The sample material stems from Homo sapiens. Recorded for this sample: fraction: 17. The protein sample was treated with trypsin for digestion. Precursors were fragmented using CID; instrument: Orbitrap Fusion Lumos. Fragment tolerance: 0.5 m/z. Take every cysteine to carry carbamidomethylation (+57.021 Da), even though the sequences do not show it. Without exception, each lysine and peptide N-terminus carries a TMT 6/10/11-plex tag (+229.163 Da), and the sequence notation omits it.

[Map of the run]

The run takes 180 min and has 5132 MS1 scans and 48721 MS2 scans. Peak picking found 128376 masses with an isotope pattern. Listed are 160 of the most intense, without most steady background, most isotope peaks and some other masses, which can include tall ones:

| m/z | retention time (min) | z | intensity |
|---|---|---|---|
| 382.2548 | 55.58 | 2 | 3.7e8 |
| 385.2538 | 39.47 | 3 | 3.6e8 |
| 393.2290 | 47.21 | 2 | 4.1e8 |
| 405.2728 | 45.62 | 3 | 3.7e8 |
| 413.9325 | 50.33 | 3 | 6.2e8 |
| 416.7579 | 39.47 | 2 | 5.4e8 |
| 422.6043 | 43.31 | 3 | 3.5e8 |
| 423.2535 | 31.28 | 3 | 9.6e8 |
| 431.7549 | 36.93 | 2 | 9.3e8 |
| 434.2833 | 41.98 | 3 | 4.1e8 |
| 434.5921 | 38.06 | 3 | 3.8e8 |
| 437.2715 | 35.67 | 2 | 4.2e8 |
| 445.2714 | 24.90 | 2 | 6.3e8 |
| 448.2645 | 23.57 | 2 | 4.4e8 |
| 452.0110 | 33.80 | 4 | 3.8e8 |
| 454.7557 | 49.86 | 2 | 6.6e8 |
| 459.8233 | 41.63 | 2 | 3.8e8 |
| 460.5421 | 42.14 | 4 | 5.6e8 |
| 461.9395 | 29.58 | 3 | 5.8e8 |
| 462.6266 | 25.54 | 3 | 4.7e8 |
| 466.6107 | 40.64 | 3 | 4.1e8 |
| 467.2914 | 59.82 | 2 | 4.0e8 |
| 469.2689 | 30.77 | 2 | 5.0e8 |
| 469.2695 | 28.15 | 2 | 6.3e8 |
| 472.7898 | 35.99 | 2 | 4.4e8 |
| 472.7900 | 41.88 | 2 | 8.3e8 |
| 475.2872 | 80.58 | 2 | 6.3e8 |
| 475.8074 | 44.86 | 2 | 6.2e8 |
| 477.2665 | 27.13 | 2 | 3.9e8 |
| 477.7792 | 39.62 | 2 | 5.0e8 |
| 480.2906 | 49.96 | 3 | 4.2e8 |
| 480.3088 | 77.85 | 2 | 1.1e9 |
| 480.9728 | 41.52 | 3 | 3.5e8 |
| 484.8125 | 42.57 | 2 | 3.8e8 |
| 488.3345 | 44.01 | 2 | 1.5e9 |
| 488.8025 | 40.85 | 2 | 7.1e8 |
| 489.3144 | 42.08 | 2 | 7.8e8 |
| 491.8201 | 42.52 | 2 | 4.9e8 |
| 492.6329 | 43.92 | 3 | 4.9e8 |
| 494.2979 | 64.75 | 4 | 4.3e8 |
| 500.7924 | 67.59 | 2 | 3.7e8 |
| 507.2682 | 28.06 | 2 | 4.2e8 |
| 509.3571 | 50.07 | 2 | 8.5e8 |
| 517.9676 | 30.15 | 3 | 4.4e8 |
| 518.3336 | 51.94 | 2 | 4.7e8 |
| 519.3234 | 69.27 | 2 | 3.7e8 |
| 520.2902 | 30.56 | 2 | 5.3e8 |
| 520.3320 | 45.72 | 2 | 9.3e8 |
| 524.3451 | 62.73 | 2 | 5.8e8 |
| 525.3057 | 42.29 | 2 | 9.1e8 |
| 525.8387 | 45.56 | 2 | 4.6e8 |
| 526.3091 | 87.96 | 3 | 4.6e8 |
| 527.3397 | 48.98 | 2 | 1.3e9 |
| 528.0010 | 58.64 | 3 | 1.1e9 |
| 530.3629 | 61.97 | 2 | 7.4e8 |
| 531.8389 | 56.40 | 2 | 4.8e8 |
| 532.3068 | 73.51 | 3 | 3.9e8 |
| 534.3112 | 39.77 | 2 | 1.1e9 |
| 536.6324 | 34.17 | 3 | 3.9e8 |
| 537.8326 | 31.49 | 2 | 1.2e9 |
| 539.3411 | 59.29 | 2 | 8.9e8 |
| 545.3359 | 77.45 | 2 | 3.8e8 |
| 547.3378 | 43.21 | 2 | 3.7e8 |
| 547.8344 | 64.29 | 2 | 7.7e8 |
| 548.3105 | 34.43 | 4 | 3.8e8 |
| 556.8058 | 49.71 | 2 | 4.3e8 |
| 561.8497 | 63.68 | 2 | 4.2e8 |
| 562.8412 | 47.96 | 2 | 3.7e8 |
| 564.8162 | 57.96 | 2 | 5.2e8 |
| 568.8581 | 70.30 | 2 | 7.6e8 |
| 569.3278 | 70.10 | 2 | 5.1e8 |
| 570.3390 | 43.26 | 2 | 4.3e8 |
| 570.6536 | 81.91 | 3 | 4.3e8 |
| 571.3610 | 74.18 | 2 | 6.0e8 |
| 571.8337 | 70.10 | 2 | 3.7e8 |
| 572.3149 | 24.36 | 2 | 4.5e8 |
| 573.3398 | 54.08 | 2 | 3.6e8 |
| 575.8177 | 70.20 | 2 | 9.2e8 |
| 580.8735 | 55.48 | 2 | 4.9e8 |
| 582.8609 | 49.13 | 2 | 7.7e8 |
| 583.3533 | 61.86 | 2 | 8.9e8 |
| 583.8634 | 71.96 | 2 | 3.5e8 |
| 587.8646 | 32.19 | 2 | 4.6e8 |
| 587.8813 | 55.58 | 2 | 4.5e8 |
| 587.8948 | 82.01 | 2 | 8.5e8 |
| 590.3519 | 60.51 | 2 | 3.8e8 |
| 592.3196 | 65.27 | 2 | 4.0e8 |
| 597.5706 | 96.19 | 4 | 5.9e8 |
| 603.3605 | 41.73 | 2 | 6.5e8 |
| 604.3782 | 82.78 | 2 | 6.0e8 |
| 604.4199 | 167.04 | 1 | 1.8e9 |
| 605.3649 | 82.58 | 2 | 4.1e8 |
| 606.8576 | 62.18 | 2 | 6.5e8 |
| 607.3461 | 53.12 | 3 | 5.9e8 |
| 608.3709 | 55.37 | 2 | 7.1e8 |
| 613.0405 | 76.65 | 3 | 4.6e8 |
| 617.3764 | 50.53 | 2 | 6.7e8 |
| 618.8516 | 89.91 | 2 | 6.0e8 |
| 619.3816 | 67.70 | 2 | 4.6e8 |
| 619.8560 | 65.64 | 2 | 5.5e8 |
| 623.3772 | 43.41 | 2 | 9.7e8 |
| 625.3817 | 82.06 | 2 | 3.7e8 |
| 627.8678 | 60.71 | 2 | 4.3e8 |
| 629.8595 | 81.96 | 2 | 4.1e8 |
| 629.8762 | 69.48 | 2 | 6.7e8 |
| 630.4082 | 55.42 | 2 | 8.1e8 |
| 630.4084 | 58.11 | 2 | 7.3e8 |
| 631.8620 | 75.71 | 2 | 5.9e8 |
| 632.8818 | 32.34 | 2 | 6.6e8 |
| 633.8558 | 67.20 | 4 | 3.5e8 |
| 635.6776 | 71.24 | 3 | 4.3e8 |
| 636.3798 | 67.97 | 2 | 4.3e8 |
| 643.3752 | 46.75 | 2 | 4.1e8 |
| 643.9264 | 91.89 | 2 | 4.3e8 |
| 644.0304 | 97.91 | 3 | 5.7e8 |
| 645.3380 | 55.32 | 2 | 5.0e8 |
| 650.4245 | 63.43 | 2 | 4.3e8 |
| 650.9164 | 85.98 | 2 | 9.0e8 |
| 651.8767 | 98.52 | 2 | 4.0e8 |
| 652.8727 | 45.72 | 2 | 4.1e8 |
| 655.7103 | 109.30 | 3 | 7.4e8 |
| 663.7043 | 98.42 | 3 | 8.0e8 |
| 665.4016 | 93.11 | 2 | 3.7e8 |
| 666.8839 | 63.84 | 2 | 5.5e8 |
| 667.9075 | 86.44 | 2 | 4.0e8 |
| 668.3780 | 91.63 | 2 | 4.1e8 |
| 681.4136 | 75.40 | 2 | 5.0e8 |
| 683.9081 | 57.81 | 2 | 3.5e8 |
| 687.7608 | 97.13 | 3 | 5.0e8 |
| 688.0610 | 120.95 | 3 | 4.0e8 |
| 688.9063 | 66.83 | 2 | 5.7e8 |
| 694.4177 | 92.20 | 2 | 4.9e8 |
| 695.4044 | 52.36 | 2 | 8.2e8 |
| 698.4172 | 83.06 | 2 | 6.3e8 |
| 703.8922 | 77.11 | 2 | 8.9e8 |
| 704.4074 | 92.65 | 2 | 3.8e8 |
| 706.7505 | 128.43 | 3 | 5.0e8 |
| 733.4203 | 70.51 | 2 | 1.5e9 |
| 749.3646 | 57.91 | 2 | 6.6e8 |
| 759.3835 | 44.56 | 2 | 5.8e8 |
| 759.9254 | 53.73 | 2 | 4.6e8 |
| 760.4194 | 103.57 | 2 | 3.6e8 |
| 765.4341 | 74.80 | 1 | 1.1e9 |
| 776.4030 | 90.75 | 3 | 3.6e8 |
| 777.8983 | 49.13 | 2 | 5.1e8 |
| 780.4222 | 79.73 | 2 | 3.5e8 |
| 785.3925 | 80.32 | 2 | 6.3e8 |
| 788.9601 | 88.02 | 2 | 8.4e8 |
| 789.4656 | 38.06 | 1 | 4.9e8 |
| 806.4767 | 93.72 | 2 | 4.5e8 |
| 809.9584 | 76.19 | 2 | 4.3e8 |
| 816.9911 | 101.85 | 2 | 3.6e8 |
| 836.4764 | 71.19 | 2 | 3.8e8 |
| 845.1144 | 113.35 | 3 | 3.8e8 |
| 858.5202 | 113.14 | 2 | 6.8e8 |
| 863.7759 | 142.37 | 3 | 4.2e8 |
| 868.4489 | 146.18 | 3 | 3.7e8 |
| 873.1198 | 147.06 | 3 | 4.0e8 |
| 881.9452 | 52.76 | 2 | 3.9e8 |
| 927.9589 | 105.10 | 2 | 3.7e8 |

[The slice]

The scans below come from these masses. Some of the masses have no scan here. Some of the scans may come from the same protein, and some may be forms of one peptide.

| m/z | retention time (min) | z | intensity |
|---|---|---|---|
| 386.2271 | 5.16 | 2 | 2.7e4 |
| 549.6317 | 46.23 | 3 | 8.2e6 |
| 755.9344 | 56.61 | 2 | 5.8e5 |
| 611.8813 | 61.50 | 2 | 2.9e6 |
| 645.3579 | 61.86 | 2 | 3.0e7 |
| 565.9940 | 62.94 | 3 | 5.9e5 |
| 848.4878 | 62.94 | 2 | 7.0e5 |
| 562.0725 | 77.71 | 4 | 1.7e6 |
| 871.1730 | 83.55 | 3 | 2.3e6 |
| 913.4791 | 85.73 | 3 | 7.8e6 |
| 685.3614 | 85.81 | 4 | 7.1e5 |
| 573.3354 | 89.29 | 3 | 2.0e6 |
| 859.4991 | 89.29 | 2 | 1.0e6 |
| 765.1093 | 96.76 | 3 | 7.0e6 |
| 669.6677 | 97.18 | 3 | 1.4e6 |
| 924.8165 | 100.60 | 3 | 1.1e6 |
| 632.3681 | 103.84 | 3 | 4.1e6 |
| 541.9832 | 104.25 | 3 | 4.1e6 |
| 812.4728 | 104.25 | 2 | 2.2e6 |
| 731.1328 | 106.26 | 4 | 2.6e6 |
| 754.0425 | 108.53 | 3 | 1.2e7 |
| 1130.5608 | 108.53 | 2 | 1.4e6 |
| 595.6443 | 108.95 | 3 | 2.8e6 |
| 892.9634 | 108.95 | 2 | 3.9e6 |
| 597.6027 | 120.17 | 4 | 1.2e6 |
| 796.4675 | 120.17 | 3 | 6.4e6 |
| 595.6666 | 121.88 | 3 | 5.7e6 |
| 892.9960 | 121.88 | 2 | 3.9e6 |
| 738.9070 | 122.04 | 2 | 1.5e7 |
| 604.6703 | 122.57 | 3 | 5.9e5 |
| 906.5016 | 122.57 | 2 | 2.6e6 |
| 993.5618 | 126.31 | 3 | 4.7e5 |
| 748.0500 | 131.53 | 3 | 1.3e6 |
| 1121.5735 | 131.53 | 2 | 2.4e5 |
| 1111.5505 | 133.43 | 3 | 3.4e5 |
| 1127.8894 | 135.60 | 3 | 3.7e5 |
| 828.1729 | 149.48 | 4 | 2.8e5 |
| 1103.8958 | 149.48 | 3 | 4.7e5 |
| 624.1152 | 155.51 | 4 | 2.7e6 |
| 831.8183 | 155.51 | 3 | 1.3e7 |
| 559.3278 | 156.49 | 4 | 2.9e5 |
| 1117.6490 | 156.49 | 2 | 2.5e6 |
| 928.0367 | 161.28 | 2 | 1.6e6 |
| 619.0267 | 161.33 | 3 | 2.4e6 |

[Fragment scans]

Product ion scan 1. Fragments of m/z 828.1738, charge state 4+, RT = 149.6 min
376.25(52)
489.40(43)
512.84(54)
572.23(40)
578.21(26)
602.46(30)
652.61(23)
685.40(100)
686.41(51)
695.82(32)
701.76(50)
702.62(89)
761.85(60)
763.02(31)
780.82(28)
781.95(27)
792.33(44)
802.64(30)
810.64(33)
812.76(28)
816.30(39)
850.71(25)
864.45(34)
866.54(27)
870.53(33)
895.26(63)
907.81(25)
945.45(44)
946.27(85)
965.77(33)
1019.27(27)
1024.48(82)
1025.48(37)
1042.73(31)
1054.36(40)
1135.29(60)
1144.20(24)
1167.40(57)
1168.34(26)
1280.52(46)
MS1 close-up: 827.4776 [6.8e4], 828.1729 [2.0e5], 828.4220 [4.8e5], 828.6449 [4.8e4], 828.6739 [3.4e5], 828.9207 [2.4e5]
Peptide: LAGITPCTETFTGTLQYMAPEIIDQGPR
Confidence: 90%
Assignments: y5 572.23; y9 1024.48; y9²⁺ 512.84; y14²⁺ 816.30; y15²⁺ 866.54; y16²⁺ 895.26; y17²⁺ 945.45; y18²⁺ 1019.27; b17²⁺ 1042.73; y6 or b5 685.40; y9 iso1 1025.48

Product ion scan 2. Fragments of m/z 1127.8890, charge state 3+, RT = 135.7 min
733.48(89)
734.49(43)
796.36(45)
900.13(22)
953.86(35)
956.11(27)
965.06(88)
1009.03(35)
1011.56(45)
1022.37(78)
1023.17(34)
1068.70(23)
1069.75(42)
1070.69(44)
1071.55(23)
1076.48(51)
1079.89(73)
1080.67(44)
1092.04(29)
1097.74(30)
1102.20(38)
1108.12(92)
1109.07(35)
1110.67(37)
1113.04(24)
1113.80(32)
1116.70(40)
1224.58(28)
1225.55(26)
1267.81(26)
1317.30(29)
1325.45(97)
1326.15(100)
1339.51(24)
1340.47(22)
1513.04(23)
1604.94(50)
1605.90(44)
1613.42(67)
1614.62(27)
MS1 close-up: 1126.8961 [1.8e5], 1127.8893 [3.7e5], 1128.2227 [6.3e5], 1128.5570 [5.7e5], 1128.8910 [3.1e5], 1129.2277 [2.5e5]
Peptide: ETVYCLNDDDETEVLKEDIIQGFR + a sodium ion in place of a proton (+21.982 Da) (site open)
Confidence: 40%
Other possibilities: another sequence or form, 60%
Assignments: y6 733.48; y14²⁺ 953.86; y15²⁺ 1022.37; y16²⁺ 1079.89; b8 1224.58; b9 1339.51; b17²⁺ 1267.81; b18²⁺ 1325.45; y6 iso1 734.49; b8 iso1 1225.55; b9 iso1 1340.47

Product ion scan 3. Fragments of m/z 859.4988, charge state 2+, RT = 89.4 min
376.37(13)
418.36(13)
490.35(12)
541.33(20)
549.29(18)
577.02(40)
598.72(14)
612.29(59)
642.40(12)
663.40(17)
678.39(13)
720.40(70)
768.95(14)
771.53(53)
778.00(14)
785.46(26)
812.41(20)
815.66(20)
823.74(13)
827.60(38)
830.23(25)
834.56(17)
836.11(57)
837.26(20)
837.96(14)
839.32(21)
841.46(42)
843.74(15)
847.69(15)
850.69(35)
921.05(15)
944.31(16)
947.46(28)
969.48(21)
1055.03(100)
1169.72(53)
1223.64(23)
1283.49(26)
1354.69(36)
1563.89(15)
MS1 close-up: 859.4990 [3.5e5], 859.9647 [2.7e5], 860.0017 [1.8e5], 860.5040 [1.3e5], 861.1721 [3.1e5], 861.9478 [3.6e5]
Peptide: STMPTSLPNLAK
Confidence: 90%
Assignments: y1 376.37; y5 771.53; y9 1169.72; b2 418.36; b3 549.29; b6 834.56; b7 947.46; prec-H2O²⁺ 850.69

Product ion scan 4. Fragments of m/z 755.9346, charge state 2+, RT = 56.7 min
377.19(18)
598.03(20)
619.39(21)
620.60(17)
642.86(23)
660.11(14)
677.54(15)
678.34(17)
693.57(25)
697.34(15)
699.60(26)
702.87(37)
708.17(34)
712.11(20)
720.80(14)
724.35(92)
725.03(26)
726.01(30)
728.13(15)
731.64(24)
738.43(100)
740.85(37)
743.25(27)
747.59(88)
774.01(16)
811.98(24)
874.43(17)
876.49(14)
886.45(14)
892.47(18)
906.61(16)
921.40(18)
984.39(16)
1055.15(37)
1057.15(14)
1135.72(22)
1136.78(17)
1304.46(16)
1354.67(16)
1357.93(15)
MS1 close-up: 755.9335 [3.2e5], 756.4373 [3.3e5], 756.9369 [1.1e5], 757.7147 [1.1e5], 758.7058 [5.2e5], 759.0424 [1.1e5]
Peptide: FNQTLSTNK
Confidence: 98%
Assignments: y4 678.34; y6 892.47; b1 377.19; b3 619.39; y6-H2O 874.43

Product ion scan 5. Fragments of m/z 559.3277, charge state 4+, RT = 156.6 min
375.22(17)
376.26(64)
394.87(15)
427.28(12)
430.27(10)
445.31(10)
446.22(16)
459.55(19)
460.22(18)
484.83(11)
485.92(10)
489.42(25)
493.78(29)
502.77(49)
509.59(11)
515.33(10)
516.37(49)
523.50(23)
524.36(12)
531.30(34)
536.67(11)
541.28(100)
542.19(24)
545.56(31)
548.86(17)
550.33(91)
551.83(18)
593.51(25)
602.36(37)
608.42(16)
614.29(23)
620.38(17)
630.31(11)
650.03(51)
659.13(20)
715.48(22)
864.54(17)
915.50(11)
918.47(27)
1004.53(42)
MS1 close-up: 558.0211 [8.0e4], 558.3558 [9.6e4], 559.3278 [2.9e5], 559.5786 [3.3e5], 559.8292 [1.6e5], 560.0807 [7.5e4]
Peptide: TLTEDEIATILQSTLK
Confidence: 90%
Assignments: y1 376.26; y2 489.42; b6 918.47; b8²⁺ 551.83; b11²⁺ 715.48; b14-H2O²⁺ 864.54; y7²⁺ or b7²⁺ 516.37; b9-H2O²⁺ or y9-H2O²⁺ 593.51; y9²⁺ or b9²⁺ 602.36; b10-H2O²⁺ or y10-H2O²⁺ 650.03; y10²⁺ or b10²⁺ 659.13

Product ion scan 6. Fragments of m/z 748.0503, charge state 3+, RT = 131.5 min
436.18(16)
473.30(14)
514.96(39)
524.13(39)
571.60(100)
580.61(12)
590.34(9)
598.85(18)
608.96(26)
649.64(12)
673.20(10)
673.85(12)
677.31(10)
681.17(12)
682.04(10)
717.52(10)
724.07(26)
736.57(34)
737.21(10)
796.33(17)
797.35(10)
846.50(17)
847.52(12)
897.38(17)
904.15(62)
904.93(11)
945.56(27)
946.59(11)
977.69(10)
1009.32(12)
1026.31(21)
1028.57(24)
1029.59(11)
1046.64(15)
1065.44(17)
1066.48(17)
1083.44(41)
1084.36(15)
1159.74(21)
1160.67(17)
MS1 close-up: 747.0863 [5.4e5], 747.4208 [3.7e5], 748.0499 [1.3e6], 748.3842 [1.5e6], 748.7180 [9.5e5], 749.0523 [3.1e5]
Peptide: ILFNEVTIGETDNMFNR
Confidence: 99%
Assignments: y3 436.18; y5 681.17; y6 796.33; y7 897.38; y9 1083.44; y10²⁺ 598.85; b4 717.52; b5 846.50; b6 945.56; b7 1046.64; b8 1159.74; b8²⁺ 580.61; b9²⁺ 608.96; b10²⁺ 673.85; b11²⁺ 724.07; b14²⁺ 904.15; b15²⁺ 977.69; y9-H2O 1065.44; b7-H2O 1028.57; b8-H2O²⁺ 571.60; y6 iso1 797.35; b6 iso1 946.59; y9 iso1 1084.36; b8 iso1 1160.67

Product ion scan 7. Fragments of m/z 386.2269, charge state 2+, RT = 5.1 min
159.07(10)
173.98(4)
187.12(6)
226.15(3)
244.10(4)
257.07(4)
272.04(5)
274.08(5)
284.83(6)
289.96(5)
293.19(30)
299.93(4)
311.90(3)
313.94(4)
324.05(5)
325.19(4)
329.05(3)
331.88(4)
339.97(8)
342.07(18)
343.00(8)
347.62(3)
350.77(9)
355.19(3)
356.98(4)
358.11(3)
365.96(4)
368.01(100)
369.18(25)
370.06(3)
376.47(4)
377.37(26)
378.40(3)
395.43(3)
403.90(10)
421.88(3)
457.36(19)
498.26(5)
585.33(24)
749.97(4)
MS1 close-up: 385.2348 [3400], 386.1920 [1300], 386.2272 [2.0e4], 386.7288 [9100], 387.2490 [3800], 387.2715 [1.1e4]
Peptide: unidentified

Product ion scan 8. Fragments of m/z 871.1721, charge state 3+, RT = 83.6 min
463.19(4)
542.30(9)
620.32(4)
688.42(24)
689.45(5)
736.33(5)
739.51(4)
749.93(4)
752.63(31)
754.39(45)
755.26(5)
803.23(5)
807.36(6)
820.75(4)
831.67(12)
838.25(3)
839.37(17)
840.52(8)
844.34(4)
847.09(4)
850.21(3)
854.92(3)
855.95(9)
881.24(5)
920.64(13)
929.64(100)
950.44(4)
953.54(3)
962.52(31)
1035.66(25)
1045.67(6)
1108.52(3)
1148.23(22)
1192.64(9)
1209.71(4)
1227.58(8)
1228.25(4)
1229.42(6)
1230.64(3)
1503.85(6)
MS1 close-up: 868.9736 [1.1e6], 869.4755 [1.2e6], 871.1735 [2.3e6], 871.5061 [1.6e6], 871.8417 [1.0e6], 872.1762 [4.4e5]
Peptide: SPQPDPVGTPTIFKPQSK
Confidence: 99%
Assignments: y2 463.19; y4 688.42; y5 1045.67; y6 1192.64; y9 1503.85; y9²⁺ 752.63; y10²⁺ 803.23; y11²⁺ 831.67; y12²⁺ 881.24; y13²⁺ 929.64; y15²⁺ 1035.66; y17²⁺ 1148.23; b3 542.30; b5 754.39; b7 950.44; b9 1108.52; b14²⁺ 962.52; y13-H2O²⁺ 920.64; b5-H2O 736.33; b14-H2O²⁺ 953.54; y4 iso1 689.45; b5 iso1 755.26

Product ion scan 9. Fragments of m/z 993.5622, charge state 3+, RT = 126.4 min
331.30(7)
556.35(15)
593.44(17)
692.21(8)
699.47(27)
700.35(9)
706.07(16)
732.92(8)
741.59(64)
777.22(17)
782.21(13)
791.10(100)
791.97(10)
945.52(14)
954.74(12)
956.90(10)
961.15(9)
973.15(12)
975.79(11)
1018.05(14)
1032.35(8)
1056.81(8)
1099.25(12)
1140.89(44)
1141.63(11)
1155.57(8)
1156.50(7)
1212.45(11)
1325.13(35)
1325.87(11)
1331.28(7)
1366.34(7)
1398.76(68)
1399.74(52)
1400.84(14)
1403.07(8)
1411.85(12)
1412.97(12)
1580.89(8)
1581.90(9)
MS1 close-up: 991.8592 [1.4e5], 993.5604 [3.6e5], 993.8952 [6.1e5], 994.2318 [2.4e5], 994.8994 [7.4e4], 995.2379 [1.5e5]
Peptide: TPVGDKEPQAVPNIEYLLPNIGR
Confidence: 99%
Assignments: y5 556.35; y8 945.52; y12 1398.76; y18²⁺ 1140.89; y22²⁺ 1325.13; b1 331.30; b5 699.47; b7²⁺ 593.44; b9²⁺ 706.07; b10²⁺ 741.59; b11 1580.89; b11²⁺ 791.10; b15²⁺ 1018.05; b16²⁺ 1099.25; b17²⁺ 1155.57; b18²⁺ 1212.45; b22²⁺ 1403.07; b11-H2O²⁺ 782.21; b5 iso1 700.35; y12 iso1 1399.74; b11 iso1 1581.90

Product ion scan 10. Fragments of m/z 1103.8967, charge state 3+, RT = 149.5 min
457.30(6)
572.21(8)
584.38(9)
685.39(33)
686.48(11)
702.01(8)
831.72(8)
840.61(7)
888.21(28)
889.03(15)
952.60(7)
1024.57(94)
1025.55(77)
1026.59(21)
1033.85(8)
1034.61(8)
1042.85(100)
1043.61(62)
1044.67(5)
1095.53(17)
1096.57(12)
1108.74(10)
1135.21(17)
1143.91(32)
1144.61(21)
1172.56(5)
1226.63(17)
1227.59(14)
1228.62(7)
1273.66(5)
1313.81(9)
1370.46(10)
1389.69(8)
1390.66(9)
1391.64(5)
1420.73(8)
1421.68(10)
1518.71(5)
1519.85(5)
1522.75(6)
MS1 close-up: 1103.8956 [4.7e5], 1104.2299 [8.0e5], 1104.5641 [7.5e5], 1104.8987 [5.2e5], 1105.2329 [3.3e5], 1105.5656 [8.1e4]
The same neutral mass as scan 1, at another charge and at about the same time. Recurring here: that scan's b17²⁺, y5 and y9.
Peptide: LAGITPCTETFTGTLQYMAPEIIDQGPR
Confidence: 90%
Assignments: y4 457.30; y5 572.21; y6 685.39; y9 1024.57; y10 1095.53; y11 1226.63; y12 1389.69; b4 584.38; b9 1172.56; b10 1273.66; b11 1420.73; b14²⁺ 840.61; b17²⁺ 1042.85; b19²⁺ 1143.91; b26²⁺ 1519.85; b14-H2O²⁺ 831.72; b15-H2O²⁺ 888.21; a9 1144.61; y6 iso1 686.48; y9 iso1 1025.55; y10 iso1 1096.57; y11 iso1 1227.59

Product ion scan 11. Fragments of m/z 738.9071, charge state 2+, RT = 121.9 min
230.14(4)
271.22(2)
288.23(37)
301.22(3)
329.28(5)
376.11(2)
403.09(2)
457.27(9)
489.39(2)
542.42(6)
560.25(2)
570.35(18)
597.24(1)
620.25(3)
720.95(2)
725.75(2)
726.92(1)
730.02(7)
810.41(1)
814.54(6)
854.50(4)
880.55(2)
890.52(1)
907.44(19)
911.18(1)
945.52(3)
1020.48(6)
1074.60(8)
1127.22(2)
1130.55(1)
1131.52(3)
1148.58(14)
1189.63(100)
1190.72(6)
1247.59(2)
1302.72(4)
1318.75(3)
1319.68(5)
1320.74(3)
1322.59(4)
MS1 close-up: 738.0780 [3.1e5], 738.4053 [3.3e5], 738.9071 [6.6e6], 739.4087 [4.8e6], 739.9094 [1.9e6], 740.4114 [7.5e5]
Peptide: VQLPFMEDLR
Confidence: 99%
Assignments: y2 288.23; y7 907.44; y8 1020.48; y9 1148.58; b1 329.28; b2 457.27; b3 570.35; b5 814.54; b6 945.52; b7 1074.60; b8 1189.63; b9 1302.72; y9-H2O 1130.55; y9-NH3 1131.52; a1 301.22; a3 542.42; prec-H2O²⁺ 730.02; b8 iso1 1190.72

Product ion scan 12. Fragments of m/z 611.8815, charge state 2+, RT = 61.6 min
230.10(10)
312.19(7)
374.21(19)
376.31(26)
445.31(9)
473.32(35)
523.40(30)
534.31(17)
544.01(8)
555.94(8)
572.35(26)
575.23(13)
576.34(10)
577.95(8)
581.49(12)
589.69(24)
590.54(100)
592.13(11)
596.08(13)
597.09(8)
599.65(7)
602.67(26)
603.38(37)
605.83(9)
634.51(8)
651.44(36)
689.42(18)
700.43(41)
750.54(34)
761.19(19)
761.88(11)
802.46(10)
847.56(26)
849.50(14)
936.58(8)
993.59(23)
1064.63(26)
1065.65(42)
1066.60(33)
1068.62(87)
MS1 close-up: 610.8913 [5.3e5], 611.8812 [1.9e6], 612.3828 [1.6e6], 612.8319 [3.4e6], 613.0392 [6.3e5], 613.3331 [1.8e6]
Peptide: GSVVQFK
Confidence: 99%
Assignments: y1 376.31; y2 523.40; y3 651.44; y4 750.54; y5 849.50; y6 936.58; b2 374.21; b3 473.32; b4 572.35; b5 700.43; b6 847.56; a3 445.31

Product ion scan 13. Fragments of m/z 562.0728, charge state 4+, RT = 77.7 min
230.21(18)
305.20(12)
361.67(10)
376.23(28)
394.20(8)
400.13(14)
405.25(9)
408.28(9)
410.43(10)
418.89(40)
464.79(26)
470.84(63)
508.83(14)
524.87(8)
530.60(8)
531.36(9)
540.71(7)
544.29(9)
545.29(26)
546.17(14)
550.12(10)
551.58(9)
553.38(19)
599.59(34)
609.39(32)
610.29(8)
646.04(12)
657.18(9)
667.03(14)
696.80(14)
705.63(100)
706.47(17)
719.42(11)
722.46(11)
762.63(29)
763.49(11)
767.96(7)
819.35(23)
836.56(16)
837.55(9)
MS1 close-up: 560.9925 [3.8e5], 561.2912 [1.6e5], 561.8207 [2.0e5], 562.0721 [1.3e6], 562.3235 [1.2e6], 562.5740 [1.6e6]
Peptide: unidentified

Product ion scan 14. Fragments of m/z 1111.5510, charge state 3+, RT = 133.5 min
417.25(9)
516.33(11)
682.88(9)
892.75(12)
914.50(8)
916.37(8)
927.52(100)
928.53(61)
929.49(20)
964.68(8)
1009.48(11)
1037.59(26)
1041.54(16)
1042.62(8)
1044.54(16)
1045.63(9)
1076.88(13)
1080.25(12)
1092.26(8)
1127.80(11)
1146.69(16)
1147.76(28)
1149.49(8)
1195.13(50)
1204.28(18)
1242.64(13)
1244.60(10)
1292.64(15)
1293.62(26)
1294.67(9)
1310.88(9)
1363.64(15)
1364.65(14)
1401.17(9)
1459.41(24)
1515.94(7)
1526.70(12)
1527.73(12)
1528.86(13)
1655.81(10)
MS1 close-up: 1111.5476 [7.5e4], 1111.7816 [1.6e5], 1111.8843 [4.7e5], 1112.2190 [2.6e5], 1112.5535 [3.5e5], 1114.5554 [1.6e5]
Peptide: TQLDDLETFAYQEGSYDSLPQSVVLER
Confidence: 90%
Assignments: y3 417.25; y4 516.33; y8 927.52; y11 1242.64; b7 1044.54; b9 1292.64; b10 1363.64; b11 1526.70; b13²⁺ 892.75; b15²⁺ 964.68; y8 iso1 928.53; b7 iso1 1045.63; b10 iso1 1364.65; b11 iso1 1527.73

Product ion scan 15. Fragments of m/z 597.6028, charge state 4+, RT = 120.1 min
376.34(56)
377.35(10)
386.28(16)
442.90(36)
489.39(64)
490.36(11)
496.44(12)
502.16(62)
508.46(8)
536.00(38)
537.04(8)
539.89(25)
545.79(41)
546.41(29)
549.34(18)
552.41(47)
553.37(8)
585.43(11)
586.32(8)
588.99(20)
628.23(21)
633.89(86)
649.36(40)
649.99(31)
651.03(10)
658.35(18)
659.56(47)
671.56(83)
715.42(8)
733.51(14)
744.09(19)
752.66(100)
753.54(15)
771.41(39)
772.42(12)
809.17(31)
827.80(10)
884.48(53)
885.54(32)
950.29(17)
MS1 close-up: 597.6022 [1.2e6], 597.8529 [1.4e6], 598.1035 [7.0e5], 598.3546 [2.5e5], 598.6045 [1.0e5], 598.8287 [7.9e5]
Peptide: AQNDLIWNIKDELK
Confidence: 99%
Assignments: y1 376.34; y2 489.39; y4 733.51; y7²⁺ 659.56; y8²⁺ 752.66; y8³⁺ 502.16; y9²⁺ 809.17; y9³⁺ 539.89; b4 658.35; b5 771.41; b5²⁺ 386.28; b6 884.48; b7²⁺ 536.00; b9²⁺ 649.36; b12²⁺ 950.29; y4-H2O 715.42; y1 iso1 377.35; y2 iso1 490.36; b5 iso1 772.42

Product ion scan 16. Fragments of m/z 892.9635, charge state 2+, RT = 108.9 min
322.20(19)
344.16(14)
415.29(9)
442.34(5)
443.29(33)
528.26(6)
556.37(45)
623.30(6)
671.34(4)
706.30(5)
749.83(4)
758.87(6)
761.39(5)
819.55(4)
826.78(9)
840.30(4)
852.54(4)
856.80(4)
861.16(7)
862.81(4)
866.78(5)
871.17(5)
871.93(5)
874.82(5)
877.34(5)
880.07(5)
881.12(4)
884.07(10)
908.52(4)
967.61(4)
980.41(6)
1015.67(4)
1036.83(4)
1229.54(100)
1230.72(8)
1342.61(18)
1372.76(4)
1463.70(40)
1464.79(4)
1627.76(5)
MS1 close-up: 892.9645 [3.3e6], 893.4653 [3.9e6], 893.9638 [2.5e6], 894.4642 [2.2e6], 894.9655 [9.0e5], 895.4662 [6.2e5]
Peptide: NVIPATMSASFDFR
Confidence: 90%
Assignments: y2 322.20; y5 671.34; y11 1229.54; y12 1342.61; b1 344.16; b2 443.29; b3 556.37; b12 1463.70; b5-H2O 706.30; a2 415.29; a3 528.26; prec-H2O²⁺ 884.07; y11 iso1 1230.72; b12 iso1 1464.79

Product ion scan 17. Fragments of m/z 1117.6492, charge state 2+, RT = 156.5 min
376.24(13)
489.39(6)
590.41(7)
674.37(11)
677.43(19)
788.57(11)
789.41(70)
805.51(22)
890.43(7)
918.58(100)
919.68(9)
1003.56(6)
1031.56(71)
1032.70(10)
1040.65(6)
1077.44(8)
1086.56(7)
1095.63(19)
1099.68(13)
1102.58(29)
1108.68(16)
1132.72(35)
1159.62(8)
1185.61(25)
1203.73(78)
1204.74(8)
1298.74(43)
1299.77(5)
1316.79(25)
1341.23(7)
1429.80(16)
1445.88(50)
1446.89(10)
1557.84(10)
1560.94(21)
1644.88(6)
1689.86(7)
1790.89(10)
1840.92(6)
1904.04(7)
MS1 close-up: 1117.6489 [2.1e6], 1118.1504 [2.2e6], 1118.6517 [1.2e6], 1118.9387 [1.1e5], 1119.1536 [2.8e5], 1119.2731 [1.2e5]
Peptide: TLTEDEIATILQSTLK
Confidence: 99%
Assignments: y1 376.24; y2 489.39; y3 590.41; y4 677.43; y5 805.51; y6 918.58; y8 1132.72; y9 1203.73; y10 1316.79; y11 1445.88; y12 1560.94; y13 1689.86; y14 1790.89; y15 1904.04; b4 674.37; b5 789.41; b8 1102.58; b11 1429.80; b12 1557.84; b13 1644.88; y5-NH3 788.57; b9-H2O 1185.61; b10-H2O 1298.74; b15-H2O 1840.92; a6 890.43; a7 1003.56; b7 or y7 1031.56; prec-H2O²⁺ 1108.68; y6 iso1 919.68; y9 iso1 1204.74; y11 iso1 1446.89

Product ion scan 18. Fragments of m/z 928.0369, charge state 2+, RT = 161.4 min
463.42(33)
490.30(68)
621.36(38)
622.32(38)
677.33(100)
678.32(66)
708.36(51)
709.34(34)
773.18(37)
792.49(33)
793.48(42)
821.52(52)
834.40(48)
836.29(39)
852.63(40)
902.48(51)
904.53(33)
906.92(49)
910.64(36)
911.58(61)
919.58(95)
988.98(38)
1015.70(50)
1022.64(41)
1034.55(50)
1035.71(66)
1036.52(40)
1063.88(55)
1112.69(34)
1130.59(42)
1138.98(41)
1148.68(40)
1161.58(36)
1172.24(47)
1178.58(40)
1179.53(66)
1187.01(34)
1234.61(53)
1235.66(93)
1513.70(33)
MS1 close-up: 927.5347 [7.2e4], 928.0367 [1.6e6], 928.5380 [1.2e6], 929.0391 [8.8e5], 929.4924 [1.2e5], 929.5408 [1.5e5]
Peptide: LFMSLLEDTLSK
Confidence: 99%
Assignments: y2 463.42; y4 677.33; y5 792.49; y7 1034.55; y9 1234.61; b2 490.30; b3 621.36; b4 708.36; b5 821.52; b8 1178.58; a5 793.48

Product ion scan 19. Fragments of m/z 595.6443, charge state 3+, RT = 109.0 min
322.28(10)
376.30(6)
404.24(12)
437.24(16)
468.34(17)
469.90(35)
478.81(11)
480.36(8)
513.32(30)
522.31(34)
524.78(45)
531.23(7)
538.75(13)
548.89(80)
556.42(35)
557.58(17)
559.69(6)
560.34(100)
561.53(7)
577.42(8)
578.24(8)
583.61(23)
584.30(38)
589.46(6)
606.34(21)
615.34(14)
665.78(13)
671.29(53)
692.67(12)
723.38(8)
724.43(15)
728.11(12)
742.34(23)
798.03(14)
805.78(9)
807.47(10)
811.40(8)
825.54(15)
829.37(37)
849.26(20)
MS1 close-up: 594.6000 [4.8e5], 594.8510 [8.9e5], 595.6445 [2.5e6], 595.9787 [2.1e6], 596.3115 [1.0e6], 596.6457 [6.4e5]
The same neutral mass as scan 16, at another charge and at about the same time. Recurring here: scan 16's b3, y2 and y5.
Peptide: NVIPATMSASFDFR
Confidence: 99%
Assignments: y2 322.28; y3 437.24; y4 584.30; y5 671.29; y6 742.34; y7 829.37; y9²⁺ 531.23; y11²⁺ 615.34; b3 556.42; b5 724.43; b6 825.54; b7²⁺ 478.81; b8²⁺ 522.31; y7-H2O 811.40; b6-H2O 807.47; b7-H2O²⁺ 469.90; b8-H2O²⁺ 513.32; b9-H2O²⁺ 548.89; b12-H2O²⁺ 723.38

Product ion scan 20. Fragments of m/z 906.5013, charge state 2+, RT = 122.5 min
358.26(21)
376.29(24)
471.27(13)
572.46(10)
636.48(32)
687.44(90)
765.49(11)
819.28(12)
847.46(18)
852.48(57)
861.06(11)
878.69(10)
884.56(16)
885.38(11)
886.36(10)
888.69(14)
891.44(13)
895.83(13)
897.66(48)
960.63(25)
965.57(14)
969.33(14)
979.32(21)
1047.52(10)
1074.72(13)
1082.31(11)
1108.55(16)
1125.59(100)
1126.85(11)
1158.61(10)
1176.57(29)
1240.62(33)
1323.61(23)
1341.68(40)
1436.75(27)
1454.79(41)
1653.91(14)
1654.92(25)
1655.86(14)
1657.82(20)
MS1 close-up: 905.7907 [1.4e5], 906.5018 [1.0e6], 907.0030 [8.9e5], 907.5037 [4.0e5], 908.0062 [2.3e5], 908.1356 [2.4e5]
Peptide: QLTDCISEFLK
Confidence: 99%
Assignments: y1 376.29; y3 636.48; y4 765.49; y5 852.48; y6 965.57; y7 1125.59; y8 1240.62; y9 1341.68; y10 1454.79; b1 358.26; b2 471.27; b3 572.46; b4 687.44; b5 847.46; b6 960.63; b7 1047.52; b8 1176.57; b9 1323.61; b10 1436.75; y7-NH3 1108.55; b8-H2O 1158.61; prec-H2O²⁺ 897.66

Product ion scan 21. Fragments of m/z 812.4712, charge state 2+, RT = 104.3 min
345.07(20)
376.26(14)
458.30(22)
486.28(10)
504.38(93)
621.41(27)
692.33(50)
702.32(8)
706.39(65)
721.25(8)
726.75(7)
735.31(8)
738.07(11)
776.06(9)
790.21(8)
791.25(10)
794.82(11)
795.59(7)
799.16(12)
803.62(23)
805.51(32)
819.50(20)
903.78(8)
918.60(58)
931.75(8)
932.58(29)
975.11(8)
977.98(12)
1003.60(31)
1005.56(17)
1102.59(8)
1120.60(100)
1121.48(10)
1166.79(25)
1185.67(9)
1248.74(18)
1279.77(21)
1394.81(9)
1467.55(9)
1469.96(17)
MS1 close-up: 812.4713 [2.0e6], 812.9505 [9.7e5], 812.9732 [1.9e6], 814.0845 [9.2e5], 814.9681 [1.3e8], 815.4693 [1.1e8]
Peptide: DIYALISDQK
Confidence: 99%
Assignments: y1 376.26; y2 504.38; y4 706.39; y5 819.50; y6 932.58; y7 1003.60; y8 1166.79; y9 1279.77; b1 345.07; b2 458.30; b3 621.41; b4 692.33; b5 805.51; b6 918.60; b7 1005.56; b8 1120.60; b9 1248.74; y2-H2O 486.28; b8-H2O 1102.59; prec-H2O²⁺ 803.62; b8 iso1 1121.48

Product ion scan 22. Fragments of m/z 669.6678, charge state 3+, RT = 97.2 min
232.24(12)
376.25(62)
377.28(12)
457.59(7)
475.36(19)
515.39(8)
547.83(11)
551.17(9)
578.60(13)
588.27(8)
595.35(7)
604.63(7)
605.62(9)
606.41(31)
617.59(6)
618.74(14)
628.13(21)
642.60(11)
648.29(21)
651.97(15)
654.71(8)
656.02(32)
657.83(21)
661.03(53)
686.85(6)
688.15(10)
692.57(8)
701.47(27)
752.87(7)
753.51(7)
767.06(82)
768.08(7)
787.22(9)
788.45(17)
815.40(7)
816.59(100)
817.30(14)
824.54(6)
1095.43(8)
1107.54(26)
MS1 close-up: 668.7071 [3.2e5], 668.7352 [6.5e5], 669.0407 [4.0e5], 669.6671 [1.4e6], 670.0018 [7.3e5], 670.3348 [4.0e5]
Peptide: TFCVNGGECFMVK
Confidence: 99%
Assignments: y1 376.25; y2 475.36; y3 606.41; y4 753.51; y8²⁺ 578.60; b8²⁺ 547.83; b9²⁺ 628.13; b10²⁺ 701.47; b11²⁺ 767.06; b12²⁺ 816.59; y3-H2O 588.27; b9-H2O²⁺ 618.74; b10-H2O²⁺ 692.57; y1 iso1 377.28

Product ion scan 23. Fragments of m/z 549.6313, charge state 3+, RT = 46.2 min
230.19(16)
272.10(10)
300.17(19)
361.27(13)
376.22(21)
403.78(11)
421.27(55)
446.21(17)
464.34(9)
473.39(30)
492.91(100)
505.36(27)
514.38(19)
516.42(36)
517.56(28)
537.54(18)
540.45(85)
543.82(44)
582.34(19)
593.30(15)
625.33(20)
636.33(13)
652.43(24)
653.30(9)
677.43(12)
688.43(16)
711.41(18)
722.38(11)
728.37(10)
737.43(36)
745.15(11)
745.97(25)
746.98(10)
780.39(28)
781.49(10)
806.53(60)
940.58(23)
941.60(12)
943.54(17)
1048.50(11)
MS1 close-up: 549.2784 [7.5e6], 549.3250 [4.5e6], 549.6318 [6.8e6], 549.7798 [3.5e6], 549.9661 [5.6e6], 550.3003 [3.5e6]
Peptide: NGLYEIENGRPR
Confidence: 99%
Assignments: y2 272.10; y5²⁺ 300.17; y6 728.37; y7²⁺ 421.27; y11²⁺ 652.43; b3 514.38; b4 677.43; b5 806.53; b7 1048.50; b10²⁺ 688.43; prec-H2O³⁺ 543.82

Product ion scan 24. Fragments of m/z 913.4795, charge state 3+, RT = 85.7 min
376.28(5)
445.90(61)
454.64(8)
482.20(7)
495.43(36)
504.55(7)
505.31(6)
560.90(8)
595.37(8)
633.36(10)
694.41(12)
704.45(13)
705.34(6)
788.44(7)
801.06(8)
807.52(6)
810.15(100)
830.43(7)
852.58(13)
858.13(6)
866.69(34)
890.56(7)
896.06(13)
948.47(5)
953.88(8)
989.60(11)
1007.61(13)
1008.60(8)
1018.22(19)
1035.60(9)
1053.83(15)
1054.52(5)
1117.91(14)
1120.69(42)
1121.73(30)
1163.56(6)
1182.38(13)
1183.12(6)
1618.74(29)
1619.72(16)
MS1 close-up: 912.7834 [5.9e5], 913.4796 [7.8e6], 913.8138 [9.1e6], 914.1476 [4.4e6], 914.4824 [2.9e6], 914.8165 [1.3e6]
Peptide: DHIVLTVLPDQDQSDEAQEK
Confidence: 99%
Assignments: y1 376.28; y3 633.36; y4 704.45; y6 948.47; y7 1035.60; y8 1163.56; y12 1618.74; y12²⁺ 810.15; y13²⁺ 866.69; b2 482.20; b3 595.37; b4 694.41; b5 807.52; b6²⁺ 454.64; b7 1007.61; b7²⁺ 504.55; b8 1120.69; b8²⁺ 560.90; b12²⁺ 788.44; b13²⁺ 852.58; b14²⁺ 896.06; b16²⁺ 1018.22; b17²⁺ 1053.83; b18²⁺ 1117.91; b19²⁺ 1182.38; y12-H2O²⁺ 801.06; b6-H2O 890.56; b6-H2O²⁺ 445.90; b7-H2O 989.60; b7-H2O²⁺ 495.43; y4 iso1 705.34; b7 iso1 1008.60; b8 iso1 1121.73; y12 iso1 1619.72

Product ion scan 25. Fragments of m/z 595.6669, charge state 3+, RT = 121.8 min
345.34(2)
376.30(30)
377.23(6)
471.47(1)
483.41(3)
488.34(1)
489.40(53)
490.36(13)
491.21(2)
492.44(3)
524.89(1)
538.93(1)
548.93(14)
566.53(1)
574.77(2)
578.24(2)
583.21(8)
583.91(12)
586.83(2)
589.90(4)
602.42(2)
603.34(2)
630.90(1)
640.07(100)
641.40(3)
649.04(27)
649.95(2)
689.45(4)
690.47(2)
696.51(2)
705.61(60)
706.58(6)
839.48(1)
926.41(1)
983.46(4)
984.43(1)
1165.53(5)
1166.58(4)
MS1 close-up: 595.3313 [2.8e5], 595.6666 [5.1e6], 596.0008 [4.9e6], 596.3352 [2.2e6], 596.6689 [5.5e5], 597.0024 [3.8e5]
Peptide: DTMDFSGLSLIK
Confidence: 99%
Assignments: y1 376.30; y2 489.40; y3 602.42; y4 689.45; b6 926.41; b7 983.46; b7²⁺ 492.44; b8²⁺ 548.93; b10²⁺ 649.04; b11²⁺ 705.61; b7-H2O²⁺ 483.41; b9-H2O 1165.53; b9-H2O²⁺ 583.21; b10-H2O²⁺ 640.07; b11-H2O²⁺ 696.51; prec-H2O³⁺ 589.90; y1 iso1 377.23; y2 iso1 490.36; y4 iso1 690.47; b7 iso1 984.43; b9-H2O iso1 1166.58

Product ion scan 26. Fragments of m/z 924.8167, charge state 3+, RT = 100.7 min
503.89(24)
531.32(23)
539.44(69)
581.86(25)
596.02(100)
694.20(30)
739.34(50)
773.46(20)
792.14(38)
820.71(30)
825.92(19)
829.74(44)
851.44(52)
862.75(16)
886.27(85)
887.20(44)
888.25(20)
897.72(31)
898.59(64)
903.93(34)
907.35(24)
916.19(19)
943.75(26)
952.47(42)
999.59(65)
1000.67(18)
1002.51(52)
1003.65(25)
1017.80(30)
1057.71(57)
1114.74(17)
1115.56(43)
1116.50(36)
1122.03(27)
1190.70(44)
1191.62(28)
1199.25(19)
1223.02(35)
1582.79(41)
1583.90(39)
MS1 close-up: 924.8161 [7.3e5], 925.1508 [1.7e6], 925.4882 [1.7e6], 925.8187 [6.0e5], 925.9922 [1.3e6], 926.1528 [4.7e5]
Peptide: EGDAHPLGALPVGTLIN(+0.98)NVESEPGR
Confidence: 65%
Other possibilities: EGDAHPLGALPVGTLINN(+0.98)VESEPGR, 35%
Assignments (first sequence): y7 773.46; y9 1002.51; y10 1115.56; y15 1582.79; y15²⁺ 792.14; y20²⁺ 1017.80; y22²⁺ 1122.03; b3 531.32; b5 739.34; b8²⁺ 503.89; b9²⁺ 539.44; b10 1190.70; b10²⁺ 596.02; b15²⁺ 829.74; b16²⁺ 886.27; b17²⁺ 943.75; b20²⁺ 1114.74; b22²⁺ 1223.02; b15-H2O²⁺ 820.71; b12²⁺ or y13²⁺ 694.20; y9 iso1 1003.65; y10 iso1 1116.50; b10 iso1 1191.62; y15 iso1 1583.90

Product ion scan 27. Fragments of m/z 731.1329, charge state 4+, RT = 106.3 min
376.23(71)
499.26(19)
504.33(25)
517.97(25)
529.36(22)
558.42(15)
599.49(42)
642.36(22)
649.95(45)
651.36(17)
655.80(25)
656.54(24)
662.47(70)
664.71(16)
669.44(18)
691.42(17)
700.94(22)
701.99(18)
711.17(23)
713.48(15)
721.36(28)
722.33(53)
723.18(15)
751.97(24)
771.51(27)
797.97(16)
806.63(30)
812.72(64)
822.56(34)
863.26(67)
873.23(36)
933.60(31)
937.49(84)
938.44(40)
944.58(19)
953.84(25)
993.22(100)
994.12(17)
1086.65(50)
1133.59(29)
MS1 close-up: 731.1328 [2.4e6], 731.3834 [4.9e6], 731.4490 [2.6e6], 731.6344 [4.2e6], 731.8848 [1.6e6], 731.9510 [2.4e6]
Peptide: AVTGYTDPYTGQQISLFQAM(+15.99)QK
Confidence: 99%
Assignments: y1 376.23; y2 504.33; y3 651.36; y4 722.33; y6²⁺ 499.26; y9²⁺ 655.80; y12²⁺ 812.72; y14²⁺ 944.58; y15²⁺ 993.22; b4 558.42; b5 721.36; b6 822.56; b7 937.49; b10²⁺ 649.95; b13²⁺ 806.63; b11-H2O²⁺ 669.44; y8²⁺ or b9²⁺ 599.49; y13²⁺ or b14²⁺ 863.26; y4 iso1 723.18; b7 iso1 938.44

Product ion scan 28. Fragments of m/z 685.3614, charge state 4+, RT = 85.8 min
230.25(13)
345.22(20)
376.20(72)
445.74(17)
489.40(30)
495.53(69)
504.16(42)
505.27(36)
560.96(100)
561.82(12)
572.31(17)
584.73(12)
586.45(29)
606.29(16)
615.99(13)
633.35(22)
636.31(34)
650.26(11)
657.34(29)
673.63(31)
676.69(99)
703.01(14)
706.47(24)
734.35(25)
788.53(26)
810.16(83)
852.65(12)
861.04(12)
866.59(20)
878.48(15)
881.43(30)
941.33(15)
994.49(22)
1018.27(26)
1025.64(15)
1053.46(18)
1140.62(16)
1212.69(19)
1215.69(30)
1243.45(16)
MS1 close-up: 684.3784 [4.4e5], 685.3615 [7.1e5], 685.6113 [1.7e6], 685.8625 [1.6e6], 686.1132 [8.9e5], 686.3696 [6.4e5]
Same neutral mass as scan 24, at another charge and at about the same time. Shared peaks include scan 24's b12²⁺, b13²⁺, b16²⁺, b17²⁺, y1, y3, y12²⁺ and y13²⁺.
Peptide: DHIVLTVLPDQDQSDEAQEK
Confidence: 90%
Assignments: y1 376.20; y3 633.35; y12²⁺ 810.16; y13²⁺ 866.59; b1 345.22; b7²⁺ 504.16; b8²⁺ 560.96; b12²⁺ 788.53; b13²⁺ 852.65; b16²⁺ 1018.27; b17²⁺ 1053.46

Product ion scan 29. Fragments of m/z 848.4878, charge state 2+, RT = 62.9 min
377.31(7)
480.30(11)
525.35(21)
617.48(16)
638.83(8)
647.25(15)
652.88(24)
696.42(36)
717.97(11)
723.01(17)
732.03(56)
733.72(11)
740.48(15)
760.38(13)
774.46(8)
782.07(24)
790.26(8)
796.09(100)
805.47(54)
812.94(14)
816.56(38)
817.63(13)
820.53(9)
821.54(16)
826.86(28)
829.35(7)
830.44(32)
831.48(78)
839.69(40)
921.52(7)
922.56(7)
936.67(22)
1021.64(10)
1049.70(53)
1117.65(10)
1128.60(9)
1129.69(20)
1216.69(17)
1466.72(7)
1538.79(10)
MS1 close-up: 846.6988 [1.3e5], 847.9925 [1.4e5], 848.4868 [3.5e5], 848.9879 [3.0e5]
Peptide: SYVKLPSASAQS
Confidence: 99%
Assignments: y7 647.25; y8 760.38; y9 1117.65; y10 1216.69; b2 480.30; b4 936.67; b5 1049.70; b7²⁺ 617.48; b8²⁺ 652.88; b9²⁺ 696.42; b10²⁺ 732.03; b11²⁺ 796.09; b6-NH3 1129.69; a5 1021.64; prec-H2O²⁺ 839.69

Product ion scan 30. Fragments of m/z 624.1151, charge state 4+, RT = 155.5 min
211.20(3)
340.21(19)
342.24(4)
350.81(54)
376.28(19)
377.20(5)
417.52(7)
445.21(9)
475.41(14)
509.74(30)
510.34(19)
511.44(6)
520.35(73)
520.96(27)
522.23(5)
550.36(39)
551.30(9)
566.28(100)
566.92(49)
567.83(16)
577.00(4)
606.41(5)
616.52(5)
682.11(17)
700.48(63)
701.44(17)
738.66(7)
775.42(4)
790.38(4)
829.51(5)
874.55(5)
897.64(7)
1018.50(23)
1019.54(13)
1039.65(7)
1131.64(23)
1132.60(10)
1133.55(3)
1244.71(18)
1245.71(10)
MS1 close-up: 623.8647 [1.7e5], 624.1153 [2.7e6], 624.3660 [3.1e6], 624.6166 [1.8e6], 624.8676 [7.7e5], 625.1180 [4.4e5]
Peptide: MNLSDVELIPLPLEPQVK
Confidence: 99%
Assignments: y1 376.28; y2 475.41; y4 700.48; y4²⁺ 350.81; y5 829.51; y7 1039.65; y7²⁺ 520.35; y8²⁺ 577.00; y10²⁺ 682.11; y11²⁺ 738.66; b5 790.38; b6²⁺ 445.21; b7 1018.50; b7²⁺ 509.74; b8 1131.64; b8²⁺ 566.28; b9 1244.71; b14²⁺ 897.64; y9-H2O²⁺ 616.52; y1 iso1 377.20; y4 iso1 701.44; b7 iso1 1019.54; b8 iso1 1132.60; b9 iso1 1245.71

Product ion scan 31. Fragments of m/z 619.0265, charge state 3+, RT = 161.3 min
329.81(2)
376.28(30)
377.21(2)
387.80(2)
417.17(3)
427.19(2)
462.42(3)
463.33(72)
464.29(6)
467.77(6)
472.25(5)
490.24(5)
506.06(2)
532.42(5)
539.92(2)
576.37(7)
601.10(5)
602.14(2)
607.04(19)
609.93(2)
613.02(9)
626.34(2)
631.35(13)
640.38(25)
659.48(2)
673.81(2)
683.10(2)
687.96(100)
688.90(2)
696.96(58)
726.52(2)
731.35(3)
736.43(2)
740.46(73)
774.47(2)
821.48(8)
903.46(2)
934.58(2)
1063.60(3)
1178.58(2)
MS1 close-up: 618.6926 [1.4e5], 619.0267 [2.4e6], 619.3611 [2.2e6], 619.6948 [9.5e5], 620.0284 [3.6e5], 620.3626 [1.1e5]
The same neutral mass as scan 18, at another charge and at about the same time. The peaks in common include that scan's b2, b5, b8 and y2.
Peptide: LFMSLLEDTLSK
Confidence: 99%
Assignments: y1 376.28; y2 463.33; y3 576.37; b2 490.24; b5 821.48; b6 934.58; b6²⁺ 467.77; b7 1063.60; b7²⁺ 532.42; b8 1178.58; b9²⁺ 640.38; b10²⁺ 696.96; b11²⁺ 740.46; b2-H2O 472.25; b9-H2O²⁺ 631.35; b10-H2O²⁺ 687.96; b11-H2O²⁺ 731.35; a2 462.42; prec-H2O³⁺ 613.02; y1 iso1 377.21; y2 iso1 464.29

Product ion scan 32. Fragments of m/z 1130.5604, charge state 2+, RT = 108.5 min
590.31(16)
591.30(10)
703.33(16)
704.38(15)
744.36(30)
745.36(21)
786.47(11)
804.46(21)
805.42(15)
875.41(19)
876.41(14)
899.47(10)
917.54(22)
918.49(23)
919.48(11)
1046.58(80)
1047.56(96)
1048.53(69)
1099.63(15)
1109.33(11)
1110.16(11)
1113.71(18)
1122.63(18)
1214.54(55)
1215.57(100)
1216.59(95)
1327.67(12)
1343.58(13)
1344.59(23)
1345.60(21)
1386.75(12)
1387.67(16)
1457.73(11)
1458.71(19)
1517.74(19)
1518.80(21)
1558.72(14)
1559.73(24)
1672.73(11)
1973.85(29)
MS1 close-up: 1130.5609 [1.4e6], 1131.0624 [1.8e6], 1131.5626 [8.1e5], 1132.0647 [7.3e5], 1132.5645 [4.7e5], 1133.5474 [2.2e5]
Peptide: DMNLTLEPEIMPAATDNR
Confidence: 90%
Assignments: y7 744.36; y8 875.41; y11 1214.54; y12 1343.58; b3 590.31; b4 703.33; b5 804.46; b6 917.54; b7 1046.58; y10-H2O 1099.63; b5-H2O 786.47; b6-H2O 899.47

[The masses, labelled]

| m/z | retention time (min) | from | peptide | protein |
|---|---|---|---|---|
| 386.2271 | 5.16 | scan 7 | no label | - |
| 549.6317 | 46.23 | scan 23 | NGLYEIENGRPR | NUDT9 |
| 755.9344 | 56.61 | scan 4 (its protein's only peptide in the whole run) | FNQTLSTNK | ABHD18 (rests on one peptide) |
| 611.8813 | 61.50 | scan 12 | GSVVQFK | SUMO3 (or a close relative) |
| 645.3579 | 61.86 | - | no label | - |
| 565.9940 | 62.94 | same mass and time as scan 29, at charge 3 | SYVKLPSASAQS | MRPL2 |
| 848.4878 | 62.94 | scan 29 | SYVKLPSASAQS | MRPL2 |
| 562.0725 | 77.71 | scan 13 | no label | - |
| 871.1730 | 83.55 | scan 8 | SPQPDPVGTPTIFKPQSK | MKI67 |
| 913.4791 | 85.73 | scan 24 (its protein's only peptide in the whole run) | DHIVLTVLPDQDQSDEAQEK | RIOX2 (rests on one peptide) |
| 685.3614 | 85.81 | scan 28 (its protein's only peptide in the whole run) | DHIVLTVLPDQDQSDEAQEK | RIOX2 (rests on one peptide) |
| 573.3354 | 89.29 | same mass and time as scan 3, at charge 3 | STMPTSLPNLAK | NOTCH2 |
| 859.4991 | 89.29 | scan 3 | STMPTSLPNLAK | NOTCH2 |
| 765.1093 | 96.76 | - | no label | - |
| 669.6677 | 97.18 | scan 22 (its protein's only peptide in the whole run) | TFCVNGGECFMVK | NRG1 (rests on one peptide) |
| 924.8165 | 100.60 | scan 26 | EGDAHPLGALPVGTLIN(+0.98)NVESEPGR (site uncertain) | MRPL2 |
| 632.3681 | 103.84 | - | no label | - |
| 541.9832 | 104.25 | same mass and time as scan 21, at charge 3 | DIYALISDQK | EPPK1 |
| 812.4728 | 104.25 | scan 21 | DIYALISDQK | EPPK1 |
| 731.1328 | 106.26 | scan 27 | AVTGYTDPYTGQQISLFQAM(+15.99)QK | EPPK1 |
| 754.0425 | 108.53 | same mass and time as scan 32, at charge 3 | DMNLTLEPEIMPAATDNR | ACY1 |
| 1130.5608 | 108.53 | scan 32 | DMNLTLEPEIMPAATDNR | ACY1 |
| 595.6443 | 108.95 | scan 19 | NVIPATMSASFDFR | ACY1 |
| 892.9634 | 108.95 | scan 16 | NVIPATMSASFDFR | ACY1 |
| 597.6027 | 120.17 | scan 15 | AQNDLIWNIKDELK | PARP1 |
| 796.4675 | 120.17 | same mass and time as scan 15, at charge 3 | AQNDLIWNIKDELK | PARP1 |
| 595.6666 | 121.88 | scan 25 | DTMDFSGLSLIK | HIP1R |
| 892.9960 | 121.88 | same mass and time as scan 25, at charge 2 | DTMDFSGLSLIK | HIP1R |
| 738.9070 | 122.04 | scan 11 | VQLPFMEDLR | XRCC5 |
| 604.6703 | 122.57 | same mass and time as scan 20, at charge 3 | QLTDCISEFLK | USP48 |
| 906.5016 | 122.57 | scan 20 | QLTDCISEFLK | USP48 |
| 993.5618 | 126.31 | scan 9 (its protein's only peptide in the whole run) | TPVGDKEPQAVPNIEYLLPNIGR | ARHGAP23 (rests on one peptide) |
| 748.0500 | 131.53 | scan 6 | ILFNEVTIGETDNMFNR | MANBA |
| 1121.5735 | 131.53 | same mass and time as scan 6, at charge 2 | ILFNEVTIGETDNMFNR | MANBA |
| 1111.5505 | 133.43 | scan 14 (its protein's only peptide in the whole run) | TQLDDLETFAYQEGSYDSLPQSVVLER | RUNDC1 (rests on one peptide) |
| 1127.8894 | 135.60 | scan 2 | ETVYCLNDDDETEVLKEDIIQGFR + a sodium ion in place of a proton (+21.982 Da) (site open) (only a guess) | XRCC5, if the peptide is right |
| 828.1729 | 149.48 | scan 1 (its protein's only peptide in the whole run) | LAGITPCTETFTGTLQYMAPEIIDQGPR | MAP3K6 (rests on one peptide) |
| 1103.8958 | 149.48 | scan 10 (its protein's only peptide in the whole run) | LAGITPCTETFTGTLQYMAPEIIDQGPR | MAP3K6 (rests on one peptide) |
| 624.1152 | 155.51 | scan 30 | MNLSDVELIPLPLEPQVK | PIK3C3 |
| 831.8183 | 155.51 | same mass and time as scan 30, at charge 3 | MNLSDVELIPLPLEPQVK | PIK3C3 |
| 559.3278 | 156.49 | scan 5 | TLTEDEIATILQSTLK | STK4 |
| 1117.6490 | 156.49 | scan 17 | TLTEDEIATILQSTLK | STK4 |
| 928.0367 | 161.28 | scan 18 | LFMSLLEDTLSK | USP48 |
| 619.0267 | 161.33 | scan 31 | LFMSLLEDTLSK | USP48 |

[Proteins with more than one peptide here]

- Scans 16, 19 and 32: 2 peptides of Aminoacylase-1 (ACY1, Q03154). These scans cover residues 263-276 and 333-350 of its 408 residues.
- Scans 18, 20 and 31: 2 peptides of Ubiquitin carboxyl-terminal hydrolase 48 (USP48, Q86UV5). These scans cover residues 188-199 and 248-258 of its 1035 residues.
- Scans 21 and 27: 2 peptides of Epiplakin (EPPK1, P58107). These scans cover residues 687-708 and 2039-2048 of its 5088 residues.
- Scans 26 and 29: 2 peptides of Large ribosomal subunit protein uL2m (MRPL2, Q5T653). These scans cover residues 178-202 and 294-305 of its 305 residues.